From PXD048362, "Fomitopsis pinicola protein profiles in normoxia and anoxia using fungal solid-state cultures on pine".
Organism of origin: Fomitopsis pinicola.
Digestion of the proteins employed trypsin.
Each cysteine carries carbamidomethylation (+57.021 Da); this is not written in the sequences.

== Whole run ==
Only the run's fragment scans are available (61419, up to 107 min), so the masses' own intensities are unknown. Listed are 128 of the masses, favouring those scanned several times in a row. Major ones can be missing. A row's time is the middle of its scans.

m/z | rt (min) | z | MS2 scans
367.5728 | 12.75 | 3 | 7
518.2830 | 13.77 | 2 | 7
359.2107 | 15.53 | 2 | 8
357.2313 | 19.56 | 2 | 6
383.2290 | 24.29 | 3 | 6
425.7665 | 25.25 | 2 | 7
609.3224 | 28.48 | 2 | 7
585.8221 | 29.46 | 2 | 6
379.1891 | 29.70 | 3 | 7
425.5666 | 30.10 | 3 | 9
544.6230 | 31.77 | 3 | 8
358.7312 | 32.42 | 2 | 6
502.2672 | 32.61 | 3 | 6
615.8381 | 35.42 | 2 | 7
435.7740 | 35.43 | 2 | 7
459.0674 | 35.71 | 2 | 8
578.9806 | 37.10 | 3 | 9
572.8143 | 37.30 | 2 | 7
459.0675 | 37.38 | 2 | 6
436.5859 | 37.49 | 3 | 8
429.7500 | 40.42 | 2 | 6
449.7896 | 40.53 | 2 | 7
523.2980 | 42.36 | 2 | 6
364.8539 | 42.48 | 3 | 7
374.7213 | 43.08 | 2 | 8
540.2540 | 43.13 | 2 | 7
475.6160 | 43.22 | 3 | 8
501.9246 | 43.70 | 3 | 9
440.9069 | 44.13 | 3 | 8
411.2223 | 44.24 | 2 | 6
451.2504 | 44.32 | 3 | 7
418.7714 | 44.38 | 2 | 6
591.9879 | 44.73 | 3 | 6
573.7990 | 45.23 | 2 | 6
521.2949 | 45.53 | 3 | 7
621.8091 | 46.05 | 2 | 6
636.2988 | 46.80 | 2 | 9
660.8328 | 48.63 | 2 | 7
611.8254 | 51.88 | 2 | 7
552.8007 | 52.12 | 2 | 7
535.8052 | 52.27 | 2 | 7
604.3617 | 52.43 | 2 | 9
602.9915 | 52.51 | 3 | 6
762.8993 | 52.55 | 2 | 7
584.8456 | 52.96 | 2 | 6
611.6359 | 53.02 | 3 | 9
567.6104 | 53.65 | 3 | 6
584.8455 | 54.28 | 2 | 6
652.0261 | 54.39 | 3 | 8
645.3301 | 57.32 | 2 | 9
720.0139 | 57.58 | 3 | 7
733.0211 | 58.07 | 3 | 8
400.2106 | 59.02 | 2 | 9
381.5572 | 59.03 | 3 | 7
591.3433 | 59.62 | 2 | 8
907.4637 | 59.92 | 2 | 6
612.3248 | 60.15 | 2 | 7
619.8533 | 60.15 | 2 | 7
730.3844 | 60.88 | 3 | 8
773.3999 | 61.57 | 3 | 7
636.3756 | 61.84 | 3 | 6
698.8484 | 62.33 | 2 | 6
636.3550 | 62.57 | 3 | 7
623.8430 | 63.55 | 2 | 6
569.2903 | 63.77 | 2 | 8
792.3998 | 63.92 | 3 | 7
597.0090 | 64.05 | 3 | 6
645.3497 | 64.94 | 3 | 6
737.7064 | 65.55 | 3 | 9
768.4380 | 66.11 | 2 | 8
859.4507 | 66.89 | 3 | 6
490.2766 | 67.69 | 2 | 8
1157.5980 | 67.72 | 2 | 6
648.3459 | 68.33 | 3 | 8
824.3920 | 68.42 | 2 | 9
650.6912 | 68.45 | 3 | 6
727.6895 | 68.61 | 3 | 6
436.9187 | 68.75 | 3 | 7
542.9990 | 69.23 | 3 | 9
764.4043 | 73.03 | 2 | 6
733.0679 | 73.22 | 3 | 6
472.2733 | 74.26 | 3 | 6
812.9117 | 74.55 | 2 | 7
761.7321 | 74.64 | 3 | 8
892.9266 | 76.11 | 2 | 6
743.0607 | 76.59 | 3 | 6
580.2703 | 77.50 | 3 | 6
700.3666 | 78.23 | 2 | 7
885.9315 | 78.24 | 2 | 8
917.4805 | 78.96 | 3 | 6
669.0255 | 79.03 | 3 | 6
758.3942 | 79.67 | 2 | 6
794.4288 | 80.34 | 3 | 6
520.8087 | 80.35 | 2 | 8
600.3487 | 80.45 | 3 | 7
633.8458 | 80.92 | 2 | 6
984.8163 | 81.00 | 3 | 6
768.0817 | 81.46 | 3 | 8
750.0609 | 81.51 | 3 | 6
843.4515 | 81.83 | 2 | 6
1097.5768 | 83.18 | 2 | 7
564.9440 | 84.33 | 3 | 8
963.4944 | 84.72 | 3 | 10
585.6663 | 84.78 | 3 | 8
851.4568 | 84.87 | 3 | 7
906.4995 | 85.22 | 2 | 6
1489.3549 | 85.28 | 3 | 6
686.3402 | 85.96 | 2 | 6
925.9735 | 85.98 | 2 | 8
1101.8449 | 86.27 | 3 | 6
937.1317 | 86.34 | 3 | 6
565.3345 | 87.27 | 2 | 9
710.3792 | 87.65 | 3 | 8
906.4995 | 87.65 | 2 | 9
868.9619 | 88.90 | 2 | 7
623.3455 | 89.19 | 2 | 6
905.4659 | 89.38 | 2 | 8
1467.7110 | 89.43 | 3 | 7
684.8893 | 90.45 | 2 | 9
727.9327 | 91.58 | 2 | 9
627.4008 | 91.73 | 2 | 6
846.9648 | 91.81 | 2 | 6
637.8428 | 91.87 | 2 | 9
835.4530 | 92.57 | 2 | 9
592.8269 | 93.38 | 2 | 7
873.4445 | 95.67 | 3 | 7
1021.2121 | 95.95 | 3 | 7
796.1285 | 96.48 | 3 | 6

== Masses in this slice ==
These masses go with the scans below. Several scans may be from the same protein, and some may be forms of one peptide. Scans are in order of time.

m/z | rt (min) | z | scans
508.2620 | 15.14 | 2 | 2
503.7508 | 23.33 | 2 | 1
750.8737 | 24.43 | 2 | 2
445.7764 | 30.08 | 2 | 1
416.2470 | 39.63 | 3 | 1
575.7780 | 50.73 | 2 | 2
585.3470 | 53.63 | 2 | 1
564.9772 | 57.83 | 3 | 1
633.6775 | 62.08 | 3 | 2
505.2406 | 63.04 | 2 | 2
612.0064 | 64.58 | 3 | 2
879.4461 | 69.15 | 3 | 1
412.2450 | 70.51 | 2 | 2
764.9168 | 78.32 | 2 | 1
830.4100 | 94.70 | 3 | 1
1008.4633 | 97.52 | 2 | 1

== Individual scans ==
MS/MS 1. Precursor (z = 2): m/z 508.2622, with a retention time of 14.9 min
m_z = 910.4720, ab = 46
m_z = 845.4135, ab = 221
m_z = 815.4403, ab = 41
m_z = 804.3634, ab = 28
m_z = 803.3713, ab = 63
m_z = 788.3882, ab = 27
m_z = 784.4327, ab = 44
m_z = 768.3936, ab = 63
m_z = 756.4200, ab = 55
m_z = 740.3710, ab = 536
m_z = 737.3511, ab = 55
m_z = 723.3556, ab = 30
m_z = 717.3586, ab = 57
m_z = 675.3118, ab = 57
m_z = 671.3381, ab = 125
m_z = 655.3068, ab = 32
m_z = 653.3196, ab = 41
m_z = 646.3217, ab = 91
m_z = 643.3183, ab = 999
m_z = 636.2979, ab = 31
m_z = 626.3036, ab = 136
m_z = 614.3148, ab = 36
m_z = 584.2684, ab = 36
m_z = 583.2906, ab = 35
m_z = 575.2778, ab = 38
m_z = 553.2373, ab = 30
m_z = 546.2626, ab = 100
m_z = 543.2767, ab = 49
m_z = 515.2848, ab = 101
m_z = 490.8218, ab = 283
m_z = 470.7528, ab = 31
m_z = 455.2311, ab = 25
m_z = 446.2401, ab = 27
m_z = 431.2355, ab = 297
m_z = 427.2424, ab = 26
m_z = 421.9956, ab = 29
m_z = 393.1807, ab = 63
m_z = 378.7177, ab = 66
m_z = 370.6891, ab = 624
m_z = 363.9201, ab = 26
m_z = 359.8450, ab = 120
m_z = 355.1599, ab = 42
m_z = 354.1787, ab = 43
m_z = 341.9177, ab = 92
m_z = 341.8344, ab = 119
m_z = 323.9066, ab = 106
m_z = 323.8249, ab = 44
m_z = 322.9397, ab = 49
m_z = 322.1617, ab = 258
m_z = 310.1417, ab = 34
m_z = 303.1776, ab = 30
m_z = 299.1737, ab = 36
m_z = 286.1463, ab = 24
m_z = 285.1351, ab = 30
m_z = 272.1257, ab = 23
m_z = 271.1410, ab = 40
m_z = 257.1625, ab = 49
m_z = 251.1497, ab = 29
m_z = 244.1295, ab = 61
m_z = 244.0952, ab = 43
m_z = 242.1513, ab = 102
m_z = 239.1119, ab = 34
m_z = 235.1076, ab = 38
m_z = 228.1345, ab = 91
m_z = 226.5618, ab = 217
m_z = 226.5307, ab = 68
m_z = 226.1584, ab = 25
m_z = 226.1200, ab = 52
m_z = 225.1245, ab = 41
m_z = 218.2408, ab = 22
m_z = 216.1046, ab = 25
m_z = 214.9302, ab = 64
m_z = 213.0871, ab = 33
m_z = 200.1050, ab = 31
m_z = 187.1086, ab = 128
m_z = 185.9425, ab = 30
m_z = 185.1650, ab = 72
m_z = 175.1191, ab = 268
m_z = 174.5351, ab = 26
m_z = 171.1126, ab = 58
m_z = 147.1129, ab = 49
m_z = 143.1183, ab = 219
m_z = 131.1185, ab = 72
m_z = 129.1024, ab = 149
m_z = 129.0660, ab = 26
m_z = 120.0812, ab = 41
Fragment ions:
175.12,y1 +R
446.24,y4 +AAE
575.28,y5 +E
646.32,y6 +A
717.36,y7 +A
788.39,y8 +A
845.41,y9 +G
171.11,b2 +AV
228.13,b3 +G
299.17,b4 +A
286.15,y2-H2O
143.12,a2
Best candidate: AVGAAAEAAER, probability 0.90
From: Helicase ATP-binding domain-containing protein (DAEQUDRAFT_356463, A0A165TRC8, Daedalea quercina)

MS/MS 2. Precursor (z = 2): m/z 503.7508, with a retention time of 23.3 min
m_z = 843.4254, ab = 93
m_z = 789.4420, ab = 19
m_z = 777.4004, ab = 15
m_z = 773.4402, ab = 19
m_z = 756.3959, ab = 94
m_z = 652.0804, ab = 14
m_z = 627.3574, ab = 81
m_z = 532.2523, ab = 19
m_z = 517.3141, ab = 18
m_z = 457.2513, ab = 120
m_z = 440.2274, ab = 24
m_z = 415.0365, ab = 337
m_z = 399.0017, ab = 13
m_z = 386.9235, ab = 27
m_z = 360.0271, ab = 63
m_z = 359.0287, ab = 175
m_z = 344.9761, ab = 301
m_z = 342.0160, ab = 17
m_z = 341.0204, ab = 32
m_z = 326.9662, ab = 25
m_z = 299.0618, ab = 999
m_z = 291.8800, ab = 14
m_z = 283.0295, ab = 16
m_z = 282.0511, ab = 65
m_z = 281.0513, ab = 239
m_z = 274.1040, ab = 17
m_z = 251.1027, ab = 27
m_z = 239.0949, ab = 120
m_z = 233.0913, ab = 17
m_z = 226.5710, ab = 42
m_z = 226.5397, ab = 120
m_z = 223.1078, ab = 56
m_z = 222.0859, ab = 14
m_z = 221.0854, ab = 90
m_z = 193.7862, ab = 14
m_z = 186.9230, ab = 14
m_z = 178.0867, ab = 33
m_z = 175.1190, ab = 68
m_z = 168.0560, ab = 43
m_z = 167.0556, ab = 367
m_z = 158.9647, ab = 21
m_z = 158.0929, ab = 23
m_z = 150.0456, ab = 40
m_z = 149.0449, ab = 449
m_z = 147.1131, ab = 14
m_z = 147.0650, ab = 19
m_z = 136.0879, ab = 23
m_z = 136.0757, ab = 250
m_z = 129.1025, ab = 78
Fragment ions:
175.12,y1 +R
457.25,y4 +PNA
627.36,y6 +GL
756.40,y7 +E
843.43,y8 +S
251.10,b2 +YS
158.09,y1-NH3
440.23,y4-NH3
233.09,b2-H2O
223.11,a2
136.08,imm(Y)
Best candidate: YSEGLPNAR, probability 0.99
From: Serine hydroxymethyltransferase (FOMPIDRAFT_1166487, S8FG54, Fomitopsis schrenkii)

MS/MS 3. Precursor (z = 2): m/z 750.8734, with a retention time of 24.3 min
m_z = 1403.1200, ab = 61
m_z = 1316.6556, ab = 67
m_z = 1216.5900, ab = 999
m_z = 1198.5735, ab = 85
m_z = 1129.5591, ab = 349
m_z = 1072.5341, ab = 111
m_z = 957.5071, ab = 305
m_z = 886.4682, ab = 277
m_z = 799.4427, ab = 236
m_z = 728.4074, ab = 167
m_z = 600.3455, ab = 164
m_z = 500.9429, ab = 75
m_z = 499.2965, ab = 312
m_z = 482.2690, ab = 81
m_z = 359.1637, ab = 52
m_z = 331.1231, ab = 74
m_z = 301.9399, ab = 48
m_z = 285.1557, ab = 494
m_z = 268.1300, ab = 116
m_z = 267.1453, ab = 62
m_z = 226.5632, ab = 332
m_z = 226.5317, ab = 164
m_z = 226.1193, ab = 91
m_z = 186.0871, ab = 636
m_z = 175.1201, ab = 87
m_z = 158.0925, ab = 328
Fragment ions:
175.12,y1 +R
499.30,y5
600.35,y6 +T
728.41,y7 +Q
799.44,y8 +A
886.47,y9 +S
957.51,y10 +A
1072.53,y11 +D
1129.56,y12 +G
1216.59,y13 +S
186.09,b2 +NA
285.16,b3 +V
482.27,y5-NH3
1198.57,y13-H2O
267.15,b3-H2O
268.13,b3-NH3
158.09,a2
331.12,int SGDA
Best candidate: NAVSGDASAQTPGGIR, probability 0.99
From: Serine hydroxymethyltransferase (FOMPIDRAFT_1166487, S8FG54, Fomitopsis schrenkii)

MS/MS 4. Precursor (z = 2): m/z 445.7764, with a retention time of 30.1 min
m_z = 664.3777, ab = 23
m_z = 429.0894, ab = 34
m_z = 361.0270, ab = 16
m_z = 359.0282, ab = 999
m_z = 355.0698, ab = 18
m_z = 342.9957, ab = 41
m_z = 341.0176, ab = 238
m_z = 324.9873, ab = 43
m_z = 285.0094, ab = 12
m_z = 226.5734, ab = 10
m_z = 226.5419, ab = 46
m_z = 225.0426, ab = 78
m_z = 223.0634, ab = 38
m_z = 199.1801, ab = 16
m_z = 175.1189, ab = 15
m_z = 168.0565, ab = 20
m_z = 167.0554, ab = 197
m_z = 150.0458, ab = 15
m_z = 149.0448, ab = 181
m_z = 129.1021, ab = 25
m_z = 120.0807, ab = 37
Fragment ions:
175.12,y1 +R
664.38,y5
199.18,a2
120.08,imm(F)
Best candidate: LLKDFVR, probability 0.55; something else, probability 0.45
From: Serine hydroxymethyltransferase (FOMPIDRAFT_1166487, S8FG54, Fomitopsis schrenkii), if the peptide is right

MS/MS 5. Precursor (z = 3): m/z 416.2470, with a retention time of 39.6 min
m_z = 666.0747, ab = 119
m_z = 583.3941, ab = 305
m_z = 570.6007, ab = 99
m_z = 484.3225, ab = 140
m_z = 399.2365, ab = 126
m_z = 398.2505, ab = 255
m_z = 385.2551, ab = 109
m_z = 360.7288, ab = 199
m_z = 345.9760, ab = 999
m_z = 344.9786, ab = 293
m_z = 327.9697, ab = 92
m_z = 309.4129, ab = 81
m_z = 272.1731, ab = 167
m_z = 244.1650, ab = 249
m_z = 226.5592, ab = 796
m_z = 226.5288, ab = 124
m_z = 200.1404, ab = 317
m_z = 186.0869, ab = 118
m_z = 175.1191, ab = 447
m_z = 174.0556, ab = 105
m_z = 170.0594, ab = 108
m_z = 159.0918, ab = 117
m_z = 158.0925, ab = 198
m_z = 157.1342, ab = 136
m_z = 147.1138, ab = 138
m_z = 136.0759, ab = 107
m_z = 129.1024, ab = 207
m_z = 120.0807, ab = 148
Fragment ions:
175.12,y1 +R
272.17,y2 +P
385.26,y3 +I
484.32,y4 +V
583.39,y5 +V
360.73,y6^2+ +H
158.09,y1-NH3
Best candidate: VNAIEHVVIPR, probability 0.99
From: Putative vacuolar ATP synthase subunit D (DAEQUDRAFT_745804, A0A165PFB7, Daedalea quercina)

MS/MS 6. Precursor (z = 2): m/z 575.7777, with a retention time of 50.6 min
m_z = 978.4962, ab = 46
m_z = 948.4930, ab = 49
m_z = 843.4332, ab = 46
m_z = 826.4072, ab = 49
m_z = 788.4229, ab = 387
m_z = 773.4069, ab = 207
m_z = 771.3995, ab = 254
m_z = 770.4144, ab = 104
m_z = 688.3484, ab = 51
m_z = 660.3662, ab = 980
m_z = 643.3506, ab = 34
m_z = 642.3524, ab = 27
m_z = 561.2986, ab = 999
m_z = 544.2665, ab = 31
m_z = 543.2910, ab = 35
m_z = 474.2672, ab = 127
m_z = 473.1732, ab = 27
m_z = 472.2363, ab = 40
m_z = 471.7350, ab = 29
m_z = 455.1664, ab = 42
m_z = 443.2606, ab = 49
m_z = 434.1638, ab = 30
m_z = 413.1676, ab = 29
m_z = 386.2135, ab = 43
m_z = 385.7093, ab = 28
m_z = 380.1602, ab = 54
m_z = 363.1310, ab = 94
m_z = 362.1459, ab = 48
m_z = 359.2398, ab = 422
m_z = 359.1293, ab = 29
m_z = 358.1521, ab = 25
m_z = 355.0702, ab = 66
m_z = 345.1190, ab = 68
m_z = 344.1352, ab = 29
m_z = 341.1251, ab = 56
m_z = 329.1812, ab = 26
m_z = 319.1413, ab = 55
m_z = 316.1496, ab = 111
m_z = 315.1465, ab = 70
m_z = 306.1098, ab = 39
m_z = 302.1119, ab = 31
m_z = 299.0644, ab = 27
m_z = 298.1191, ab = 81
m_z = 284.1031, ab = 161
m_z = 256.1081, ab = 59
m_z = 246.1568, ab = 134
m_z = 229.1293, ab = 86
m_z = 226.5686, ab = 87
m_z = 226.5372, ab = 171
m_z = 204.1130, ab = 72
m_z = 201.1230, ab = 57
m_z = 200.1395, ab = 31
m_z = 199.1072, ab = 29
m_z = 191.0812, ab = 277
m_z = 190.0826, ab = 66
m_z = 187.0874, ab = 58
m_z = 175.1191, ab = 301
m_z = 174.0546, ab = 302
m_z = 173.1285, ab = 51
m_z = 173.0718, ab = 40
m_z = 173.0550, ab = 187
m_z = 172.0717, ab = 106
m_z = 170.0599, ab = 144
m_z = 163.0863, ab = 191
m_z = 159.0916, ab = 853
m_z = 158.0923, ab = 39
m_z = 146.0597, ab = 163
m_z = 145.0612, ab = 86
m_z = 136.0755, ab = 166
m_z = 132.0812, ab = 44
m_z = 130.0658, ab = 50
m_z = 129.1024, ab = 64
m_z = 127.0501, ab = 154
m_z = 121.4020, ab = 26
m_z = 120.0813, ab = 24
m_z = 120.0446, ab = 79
Fragment ions:
175.12,y1 +R
246.16,y2 +A
474.27,y4 +EV
561.30,y5 +S
660.37,y6 +V
173.06,b2 +GD
359.13,b3 +W
158.09,y1-NH3
229.13,y2-NH3
543.29,y5-H2O
544.27,y5-NH3
642.35,y6-H2O
341.13,b3-H2O
145.06,a2
302.11,int DW
316.15,int VSE
159.09,imm(W)
643.35,y6-H2O isotope
Best candidate: GDWMVSEVAR via the M+1 peak, probability 0.90
From: Formate dehydrogenase (DAEQUDRAFT_57242, A0A165SJZ2, Daedalea quercina)

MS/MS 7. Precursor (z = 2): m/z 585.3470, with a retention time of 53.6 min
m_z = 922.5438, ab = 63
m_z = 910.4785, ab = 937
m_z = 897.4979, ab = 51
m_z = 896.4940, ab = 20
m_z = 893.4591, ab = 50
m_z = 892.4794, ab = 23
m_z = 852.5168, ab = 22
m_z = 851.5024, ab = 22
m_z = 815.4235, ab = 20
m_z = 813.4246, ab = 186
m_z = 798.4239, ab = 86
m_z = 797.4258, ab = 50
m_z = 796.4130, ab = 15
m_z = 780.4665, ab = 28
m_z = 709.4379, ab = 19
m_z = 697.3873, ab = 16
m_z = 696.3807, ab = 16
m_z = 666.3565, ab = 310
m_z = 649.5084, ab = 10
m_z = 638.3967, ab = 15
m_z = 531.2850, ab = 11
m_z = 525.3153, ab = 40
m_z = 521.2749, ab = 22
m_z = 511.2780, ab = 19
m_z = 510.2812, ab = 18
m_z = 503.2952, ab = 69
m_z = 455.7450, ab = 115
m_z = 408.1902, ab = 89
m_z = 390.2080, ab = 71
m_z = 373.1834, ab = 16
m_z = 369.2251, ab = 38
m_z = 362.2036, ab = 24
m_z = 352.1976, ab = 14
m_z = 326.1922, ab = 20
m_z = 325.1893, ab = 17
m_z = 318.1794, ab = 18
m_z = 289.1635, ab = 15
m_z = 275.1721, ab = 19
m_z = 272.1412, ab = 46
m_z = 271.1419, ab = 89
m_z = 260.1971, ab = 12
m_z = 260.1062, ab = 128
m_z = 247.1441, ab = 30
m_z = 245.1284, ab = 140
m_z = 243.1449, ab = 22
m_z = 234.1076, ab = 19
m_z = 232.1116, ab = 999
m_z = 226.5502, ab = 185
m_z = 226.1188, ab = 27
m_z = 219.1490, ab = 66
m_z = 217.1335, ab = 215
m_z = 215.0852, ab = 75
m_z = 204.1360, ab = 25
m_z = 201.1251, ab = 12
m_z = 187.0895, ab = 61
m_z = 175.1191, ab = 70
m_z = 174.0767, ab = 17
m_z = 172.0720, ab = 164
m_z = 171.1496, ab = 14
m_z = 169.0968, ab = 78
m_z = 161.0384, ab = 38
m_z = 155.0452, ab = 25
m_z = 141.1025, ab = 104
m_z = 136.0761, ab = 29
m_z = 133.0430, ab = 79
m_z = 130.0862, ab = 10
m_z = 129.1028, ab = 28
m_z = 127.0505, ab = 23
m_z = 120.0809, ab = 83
Fragment ions: no assignments
Best candidate: none found
Several fragments fit a peptide of similar m/z: FVAAAAIGVPPR [z=2] - y1 175.12, b2 247.14, b3 318.18, y3 369.23, y5 525.32, y6 638.40, y7 709.44, y10 922.54

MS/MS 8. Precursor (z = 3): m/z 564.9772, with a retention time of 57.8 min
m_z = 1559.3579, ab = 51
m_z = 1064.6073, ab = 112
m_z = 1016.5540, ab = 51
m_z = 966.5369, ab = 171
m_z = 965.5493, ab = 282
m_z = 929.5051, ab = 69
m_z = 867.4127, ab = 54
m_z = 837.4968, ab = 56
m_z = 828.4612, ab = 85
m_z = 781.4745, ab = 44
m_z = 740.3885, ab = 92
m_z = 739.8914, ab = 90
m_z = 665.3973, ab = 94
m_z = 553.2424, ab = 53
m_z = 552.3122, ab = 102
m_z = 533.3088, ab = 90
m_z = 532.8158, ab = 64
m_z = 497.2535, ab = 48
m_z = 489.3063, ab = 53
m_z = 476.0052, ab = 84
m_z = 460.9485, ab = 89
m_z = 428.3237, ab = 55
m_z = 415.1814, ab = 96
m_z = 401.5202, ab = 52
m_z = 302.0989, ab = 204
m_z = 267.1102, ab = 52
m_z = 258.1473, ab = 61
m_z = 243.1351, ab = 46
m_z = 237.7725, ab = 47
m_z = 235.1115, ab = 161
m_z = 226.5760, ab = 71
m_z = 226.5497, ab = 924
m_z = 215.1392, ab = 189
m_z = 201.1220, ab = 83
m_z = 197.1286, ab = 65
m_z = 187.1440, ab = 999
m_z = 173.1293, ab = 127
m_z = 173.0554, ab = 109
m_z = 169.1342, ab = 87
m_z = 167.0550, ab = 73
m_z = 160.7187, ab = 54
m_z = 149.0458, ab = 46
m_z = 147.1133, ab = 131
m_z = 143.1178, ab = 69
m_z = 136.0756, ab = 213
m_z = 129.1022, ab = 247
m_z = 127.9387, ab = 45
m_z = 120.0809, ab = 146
Fragment ions:
147.11,y1 +K
489.31,y4 +LQT
837.50,y7 +GYK
965.55,y9 +GA
1064.61,y10 +V
532.82,y10^2+
739.89,y14^2+
215.14,b2 +TL
129.10,y1-H2O
197.13,b2-H2O
187.14,a2
302.10,int GDE
415.18,int LGDE
533.31,int YKLQ
136.08,imm(Y)
740.39,y14^2+ isotope
Best candidate: TLGDELVGAGYKLQTK, probability 0.90
From: Serine hydroxymethyltransferase (FOMPIDRAFT_1166487, S8FG54, Fomitopsis schrenkii)

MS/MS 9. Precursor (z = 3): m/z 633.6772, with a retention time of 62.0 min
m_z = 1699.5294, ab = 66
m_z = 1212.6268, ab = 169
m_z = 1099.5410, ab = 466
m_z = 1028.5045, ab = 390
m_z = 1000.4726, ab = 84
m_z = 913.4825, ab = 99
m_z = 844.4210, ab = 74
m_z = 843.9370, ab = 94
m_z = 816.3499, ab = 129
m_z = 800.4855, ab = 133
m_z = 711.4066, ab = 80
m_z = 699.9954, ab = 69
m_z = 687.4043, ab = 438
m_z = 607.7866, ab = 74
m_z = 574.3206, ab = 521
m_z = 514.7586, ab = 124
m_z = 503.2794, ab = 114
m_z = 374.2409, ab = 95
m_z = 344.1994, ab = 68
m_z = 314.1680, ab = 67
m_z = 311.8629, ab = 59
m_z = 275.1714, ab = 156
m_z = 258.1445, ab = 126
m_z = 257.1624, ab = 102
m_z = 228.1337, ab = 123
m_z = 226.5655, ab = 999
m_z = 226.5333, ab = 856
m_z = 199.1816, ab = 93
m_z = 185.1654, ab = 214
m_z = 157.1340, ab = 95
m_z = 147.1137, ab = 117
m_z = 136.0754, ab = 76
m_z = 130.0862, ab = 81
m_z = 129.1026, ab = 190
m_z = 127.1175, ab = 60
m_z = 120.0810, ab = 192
Fragment ions:
147.11,y1 +K
275.17,y2 +Q
503.28,y4 +DL
574.32,y5 +A
687.40,y6 +L
344.20,y6^2+
228.13,b2 +[Acetyl]-GK
1212.63,b11
129.10,y1-H2O
130.09,y1-NH3
257.16,y2-H2O
258.14,y2-NH3
Best candidate: [Acetyl]-GKSQSKLSPEQLADLQK, probability 0.90
From: Calcium-binding protein NCS-1 (DAEQUDRAFT_675798, A0A165MR05, Daedalea quercina)

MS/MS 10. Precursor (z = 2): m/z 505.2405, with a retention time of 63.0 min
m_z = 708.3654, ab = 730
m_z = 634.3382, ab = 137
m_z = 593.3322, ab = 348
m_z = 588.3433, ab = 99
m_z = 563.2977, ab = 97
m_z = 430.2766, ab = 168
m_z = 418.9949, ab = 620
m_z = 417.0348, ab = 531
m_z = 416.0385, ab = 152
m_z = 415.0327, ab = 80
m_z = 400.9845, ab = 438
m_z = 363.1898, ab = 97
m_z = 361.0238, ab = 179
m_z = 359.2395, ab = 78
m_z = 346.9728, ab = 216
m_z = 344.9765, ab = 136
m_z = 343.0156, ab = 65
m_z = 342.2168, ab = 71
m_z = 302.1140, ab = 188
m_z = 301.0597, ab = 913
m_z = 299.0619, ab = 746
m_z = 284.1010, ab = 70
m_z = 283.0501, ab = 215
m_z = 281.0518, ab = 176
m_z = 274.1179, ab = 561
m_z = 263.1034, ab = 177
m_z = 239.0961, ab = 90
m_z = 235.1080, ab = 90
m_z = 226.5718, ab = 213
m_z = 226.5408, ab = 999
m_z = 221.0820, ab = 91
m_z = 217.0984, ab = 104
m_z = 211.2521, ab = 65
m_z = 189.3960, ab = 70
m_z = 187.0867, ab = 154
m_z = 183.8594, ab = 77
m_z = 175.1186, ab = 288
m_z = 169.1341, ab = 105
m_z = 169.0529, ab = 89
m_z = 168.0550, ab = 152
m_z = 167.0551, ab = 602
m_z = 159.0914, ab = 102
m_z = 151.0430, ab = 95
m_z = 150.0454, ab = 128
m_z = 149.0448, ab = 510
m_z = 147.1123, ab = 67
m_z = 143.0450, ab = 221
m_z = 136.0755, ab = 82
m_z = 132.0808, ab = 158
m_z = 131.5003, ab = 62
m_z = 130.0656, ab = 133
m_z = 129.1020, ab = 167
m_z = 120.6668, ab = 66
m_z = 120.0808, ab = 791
Fragment ions:
175.12,y1 +R
359.24,y3 +AL
430.28,y4 +A
708.37,y6 +DY
302.11,b2 +DW
342.22,y3-NH3
284.10,b2-H2O
274.12,a2
136.08,imm(Y)
159.09,imm(W)
Best candidate: DWDYAALR, probability 0.99
From: Serine hydroxymethyltransferase (FOMPIDRAFT_1166487, S8FG54, Fomitopsis schrenkii)

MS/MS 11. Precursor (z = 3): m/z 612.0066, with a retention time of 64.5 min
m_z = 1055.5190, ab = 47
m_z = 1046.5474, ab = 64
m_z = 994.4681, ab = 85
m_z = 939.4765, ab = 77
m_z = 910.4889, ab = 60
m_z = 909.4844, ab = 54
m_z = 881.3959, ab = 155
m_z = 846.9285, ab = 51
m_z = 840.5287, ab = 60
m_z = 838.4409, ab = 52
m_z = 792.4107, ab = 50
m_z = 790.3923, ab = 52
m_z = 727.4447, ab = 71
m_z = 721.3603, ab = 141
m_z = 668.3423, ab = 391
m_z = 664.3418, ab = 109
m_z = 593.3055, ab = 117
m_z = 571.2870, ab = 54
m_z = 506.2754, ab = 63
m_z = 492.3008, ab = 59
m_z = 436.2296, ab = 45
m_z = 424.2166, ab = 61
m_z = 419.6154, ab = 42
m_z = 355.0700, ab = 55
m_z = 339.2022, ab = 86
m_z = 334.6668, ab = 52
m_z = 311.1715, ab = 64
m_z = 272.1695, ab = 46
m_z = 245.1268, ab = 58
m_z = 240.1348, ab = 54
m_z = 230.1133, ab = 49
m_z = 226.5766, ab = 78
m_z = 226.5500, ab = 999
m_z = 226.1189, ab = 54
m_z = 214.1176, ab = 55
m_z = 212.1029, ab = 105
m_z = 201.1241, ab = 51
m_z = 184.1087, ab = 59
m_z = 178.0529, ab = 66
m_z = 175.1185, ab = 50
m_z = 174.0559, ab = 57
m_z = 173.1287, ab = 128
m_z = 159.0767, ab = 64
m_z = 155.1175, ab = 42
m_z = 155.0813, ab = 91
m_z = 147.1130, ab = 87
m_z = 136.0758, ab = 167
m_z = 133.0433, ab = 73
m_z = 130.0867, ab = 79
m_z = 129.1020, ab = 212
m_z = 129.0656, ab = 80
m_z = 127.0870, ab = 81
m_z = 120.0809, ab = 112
Fragment ions:
175.12,y1 +R
272.17,y2 +P
506.28,y4 +AY
593.31,y5 +S
664.34,y6 +A
721.36,y7 +G
881.40,y8 +C
994.47,y9 +I
727.44,b6
840.53,b7 +I
245.13,y4-NH3^2+
212.10,int ASA-H2O
230.11,int ASA
339.20,int PQL
120.08,imm(F)
133.04,imm(C(cam))
136.08,imm(Y)
Best candidate: IFKPQLIICGASAYPR, probability 0.99
From: Serine hydroxymethyltransferase (FOMPIDRAFT_1166487, S8FG54, Fomitopsis schrenkii)

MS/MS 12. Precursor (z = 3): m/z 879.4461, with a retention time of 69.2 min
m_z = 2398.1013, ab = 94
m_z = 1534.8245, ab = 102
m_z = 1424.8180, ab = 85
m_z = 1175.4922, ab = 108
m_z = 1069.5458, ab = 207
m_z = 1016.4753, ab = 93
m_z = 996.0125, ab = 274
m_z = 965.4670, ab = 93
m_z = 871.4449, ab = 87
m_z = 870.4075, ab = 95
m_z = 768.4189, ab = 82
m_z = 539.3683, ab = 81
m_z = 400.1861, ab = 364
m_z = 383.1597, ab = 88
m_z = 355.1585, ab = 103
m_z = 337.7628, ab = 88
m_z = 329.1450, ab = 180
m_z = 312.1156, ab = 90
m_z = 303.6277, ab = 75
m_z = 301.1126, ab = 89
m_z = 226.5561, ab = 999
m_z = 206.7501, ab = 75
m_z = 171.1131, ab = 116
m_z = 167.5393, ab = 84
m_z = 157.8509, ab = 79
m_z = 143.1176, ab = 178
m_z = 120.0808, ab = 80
Fragment ions:
1534.82,y16
996.01,y20^2+
1069.55,y21^2+ +F
329.15,b3 +VND
400.19,b4 +A
312.12,b3-NH3
383.16,b4-NH3
301.11,int NDA
120.08,imm(F)
Best candidate: VNDAVFPACQGGPHNNTIAGIATALK, probability 0.60; something else, probability 0.40
From: Serine hydroxymethyltransferase (FOMPIDRAFT_1166487, S8FG54, Fomitopsis schrenkii), if the peptide is right

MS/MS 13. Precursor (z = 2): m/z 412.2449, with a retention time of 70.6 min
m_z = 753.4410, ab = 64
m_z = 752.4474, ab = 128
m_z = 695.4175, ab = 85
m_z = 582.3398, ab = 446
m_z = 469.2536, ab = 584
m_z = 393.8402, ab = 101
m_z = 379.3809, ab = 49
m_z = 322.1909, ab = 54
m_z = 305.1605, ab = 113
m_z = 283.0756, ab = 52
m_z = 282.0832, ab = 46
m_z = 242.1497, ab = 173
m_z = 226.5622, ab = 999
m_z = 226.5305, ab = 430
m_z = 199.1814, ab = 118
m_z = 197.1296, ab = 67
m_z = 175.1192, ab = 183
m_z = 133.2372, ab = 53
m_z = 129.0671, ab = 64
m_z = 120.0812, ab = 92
Fragment ions:
175.12,y1 +R
322.19,y2 +F
469.25,y3 +F
582.34,y4 +I
695.42,y5 +L
752.45,y6 +G
129.07,b2 +AG
242.15,b3 +L
305.16,y2-NH3
120.08,imm(F)
Best candidate: AGLIFFR, probability 0.99
From: Serine hydroxymethyltransferase (FOMPIDRAFT_1166487, S8FG54, Fomitopsis schrenkii)

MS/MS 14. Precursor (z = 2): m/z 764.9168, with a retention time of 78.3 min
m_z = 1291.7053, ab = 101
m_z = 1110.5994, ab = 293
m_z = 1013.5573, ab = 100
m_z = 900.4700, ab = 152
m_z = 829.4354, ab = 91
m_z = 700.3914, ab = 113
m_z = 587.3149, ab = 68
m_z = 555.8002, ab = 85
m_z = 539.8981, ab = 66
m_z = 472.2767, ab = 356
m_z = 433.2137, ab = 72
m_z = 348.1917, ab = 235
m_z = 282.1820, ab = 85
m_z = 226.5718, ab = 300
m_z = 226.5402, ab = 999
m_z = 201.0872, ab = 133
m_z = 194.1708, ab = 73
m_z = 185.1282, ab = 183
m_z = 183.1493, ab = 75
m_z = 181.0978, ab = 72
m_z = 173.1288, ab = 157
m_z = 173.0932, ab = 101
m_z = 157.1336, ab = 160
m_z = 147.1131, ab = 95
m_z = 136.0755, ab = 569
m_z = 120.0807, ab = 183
Fragment ions:
147.11,y1 +K
472.28,y4 +PEV
587.31,y5 +D
900.47,y8 +AEI
1013.56,y9 +L
1110.60,y10 +P
555.80,y10^2+
185.13,b2 +AL
348.19,b3 +Y
700.39,b7
829.44,b8 +E
157.13,a2
173.09,int AE-CO
201.09,int AE
282.18,int APL
136.08,imm(Y)
Best candidate: ALYAPLAEIDPEVK, probability 0.99
From: Serine hydroxymethyltransferase (FOMPIDRAFT_1166487, S8FG54, Fomitopsis schrenkii)

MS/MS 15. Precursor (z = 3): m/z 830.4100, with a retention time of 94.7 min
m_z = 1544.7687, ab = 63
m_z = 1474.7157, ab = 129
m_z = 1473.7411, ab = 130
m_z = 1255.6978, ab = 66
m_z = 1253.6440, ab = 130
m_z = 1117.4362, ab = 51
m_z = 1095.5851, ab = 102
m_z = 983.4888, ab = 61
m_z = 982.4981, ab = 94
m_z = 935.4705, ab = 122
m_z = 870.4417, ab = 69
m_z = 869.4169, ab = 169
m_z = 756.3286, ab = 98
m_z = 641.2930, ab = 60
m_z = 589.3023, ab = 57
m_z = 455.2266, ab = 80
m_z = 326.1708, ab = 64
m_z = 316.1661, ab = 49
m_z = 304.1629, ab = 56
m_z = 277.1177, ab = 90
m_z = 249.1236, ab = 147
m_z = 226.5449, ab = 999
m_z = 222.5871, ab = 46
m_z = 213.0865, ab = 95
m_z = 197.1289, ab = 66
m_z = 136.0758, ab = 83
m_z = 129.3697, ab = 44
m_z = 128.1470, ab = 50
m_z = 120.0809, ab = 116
Fragment ions:
304.16,y2 +ER
641.29,y5 +EAH
756.33,y6 +D
869.42,y7 +I
982.50,y8 +I
1095.59,y9 +L
1253.64,y11 +SA
1473.74,y13 +GY
1544.77,y14 +A
935.47,y17^2+ +PDL
277.12,b2 +EF
249.12,a2
213.09,int PD
326.17,int PDL
120.08,imm(F)
136.08,imm(Y)
Best candidate: EFLTEPDLAGYSALIIDEAHER, probability 0.99
From: Helicase ATP-binding domain-containing protein (DAEQUDRAFT_356463, A0A165TRC8, Daedalea quercina)

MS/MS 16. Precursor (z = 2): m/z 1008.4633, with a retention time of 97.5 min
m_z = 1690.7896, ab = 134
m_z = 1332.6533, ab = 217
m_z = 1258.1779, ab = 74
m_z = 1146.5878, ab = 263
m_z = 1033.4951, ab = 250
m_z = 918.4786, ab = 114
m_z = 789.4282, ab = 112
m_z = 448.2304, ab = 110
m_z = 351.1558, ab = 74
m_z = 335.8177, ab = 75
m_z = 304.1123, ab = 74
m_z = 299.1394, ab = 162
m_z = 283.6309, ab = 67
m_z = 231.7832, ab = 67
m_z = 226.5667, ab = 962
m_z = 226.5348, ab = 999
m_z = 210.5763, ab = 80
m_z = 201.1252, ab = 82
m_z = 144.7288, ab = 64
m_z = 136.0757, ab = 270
Fragment ions:
448.23,y3 +LCR
789.43,y6 +LEV
918.48,y7 +E
1033.50,y8 +D
1146.59,y9 +I
1332.65,y10 +W
299.14,a2
136.08,imm(Y)
Best candidate: YYGGNEWIDELEVLCR, probability 0.90
From: Serine hydroxymethyltransferase (FOMPIDRAFT_1166487, S8FG54, Fomitopsis schrenkii)

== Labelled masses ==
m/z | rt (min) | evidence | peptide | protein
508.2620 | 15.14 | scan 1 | AVGAAAEAAER | Helicase ATP-binding domain-containing protein (A0A165TRC8)
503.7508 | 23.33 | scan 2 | YSEGLPNAR | Serine hydroxymethyltransferase (S8FG54)
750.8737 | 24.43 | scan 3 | NAVSGDASAQTPGGIR | Serine hydroxymethyltransferase (S8FG54)
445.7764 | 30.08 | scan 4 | LLKDFVR (uncertain) | Serine hydroxymethyltransferase (S8FG54), if the peptide is right
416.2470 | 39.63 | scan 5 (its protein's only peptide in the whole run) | VNAIEHVVIPR | Putative vacuolar ATP synthase subunit D (A0A165PFB7) (rests on one peptide)
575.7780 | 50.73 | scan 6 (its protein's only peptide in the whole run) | GDWMVSEVAR via the M+1 peak | Formate dehydrogenase (A0A165SJZ2) (rests on one peptide)
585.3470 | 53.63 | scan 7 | unlabelled | -
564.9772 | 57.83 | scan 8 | TLGDELVGAGYKLQTK | Serine hydroxymethyltransferase (S8FG54)
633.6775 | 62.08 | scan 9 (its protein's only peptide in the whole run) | [Acetyl]-GKSQSKLSPEQLADLQK | Calcium-binding protein NCS-1 (A0A165MR05) (rests on one peptide)
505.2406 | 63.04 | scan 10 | DWDYAALR | Serine hydroxymethyltransferase (S8FG54)
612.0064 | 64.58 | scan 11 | IFKPQLIICGASAYPR | Serine hydroxymethyltransferase (S8FG54)
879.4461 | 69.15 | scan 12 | VNDAVFPACQGGPHNNTIAGIATALK (uncertain) | Serine hydroxymethyltransferase (S8FG54), if the peptide is right
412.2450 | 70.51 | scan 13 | AGLIFFR | Serine hydroxymethyltransferase (S8FG54)
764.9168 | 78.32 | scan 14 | ALYAPLAEIDPEVK | Serine hydroxymethyltransferase (S8FG54)
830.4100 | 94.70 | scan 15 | EFLTEPDLAGYSALIIDEAHER | Helicase ATP-binding domain-containing protein (A0A165TRC8)
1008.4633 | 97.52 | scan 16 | YYGGNEWIDELEVLCR | Serine hydroxymethyltransferase (S8FG54)

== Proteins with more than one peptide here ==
- Scans 1 and 15: 2 peptides of Helicase ATP-binding domain-containing protein (DAEQUDRAFT_356463, A0A165TRC8, Daedalea quercina). These scans cover residues 239-249 and 557-578 of its 632 residues.
- Scans 2, 3, 8, 10, 11, 13, 14 and 16: 8 peptides of Serine hydroxymethyltransferase (FOMPIDRAFT_1166487, S8FG54, Fomitopsis schrenkii). These scans cover residues 10-23, 62-86, 181-204, 253-259, 317-332 and 367-382 of its 478 residues. Scans 4 and 12 may belong here too.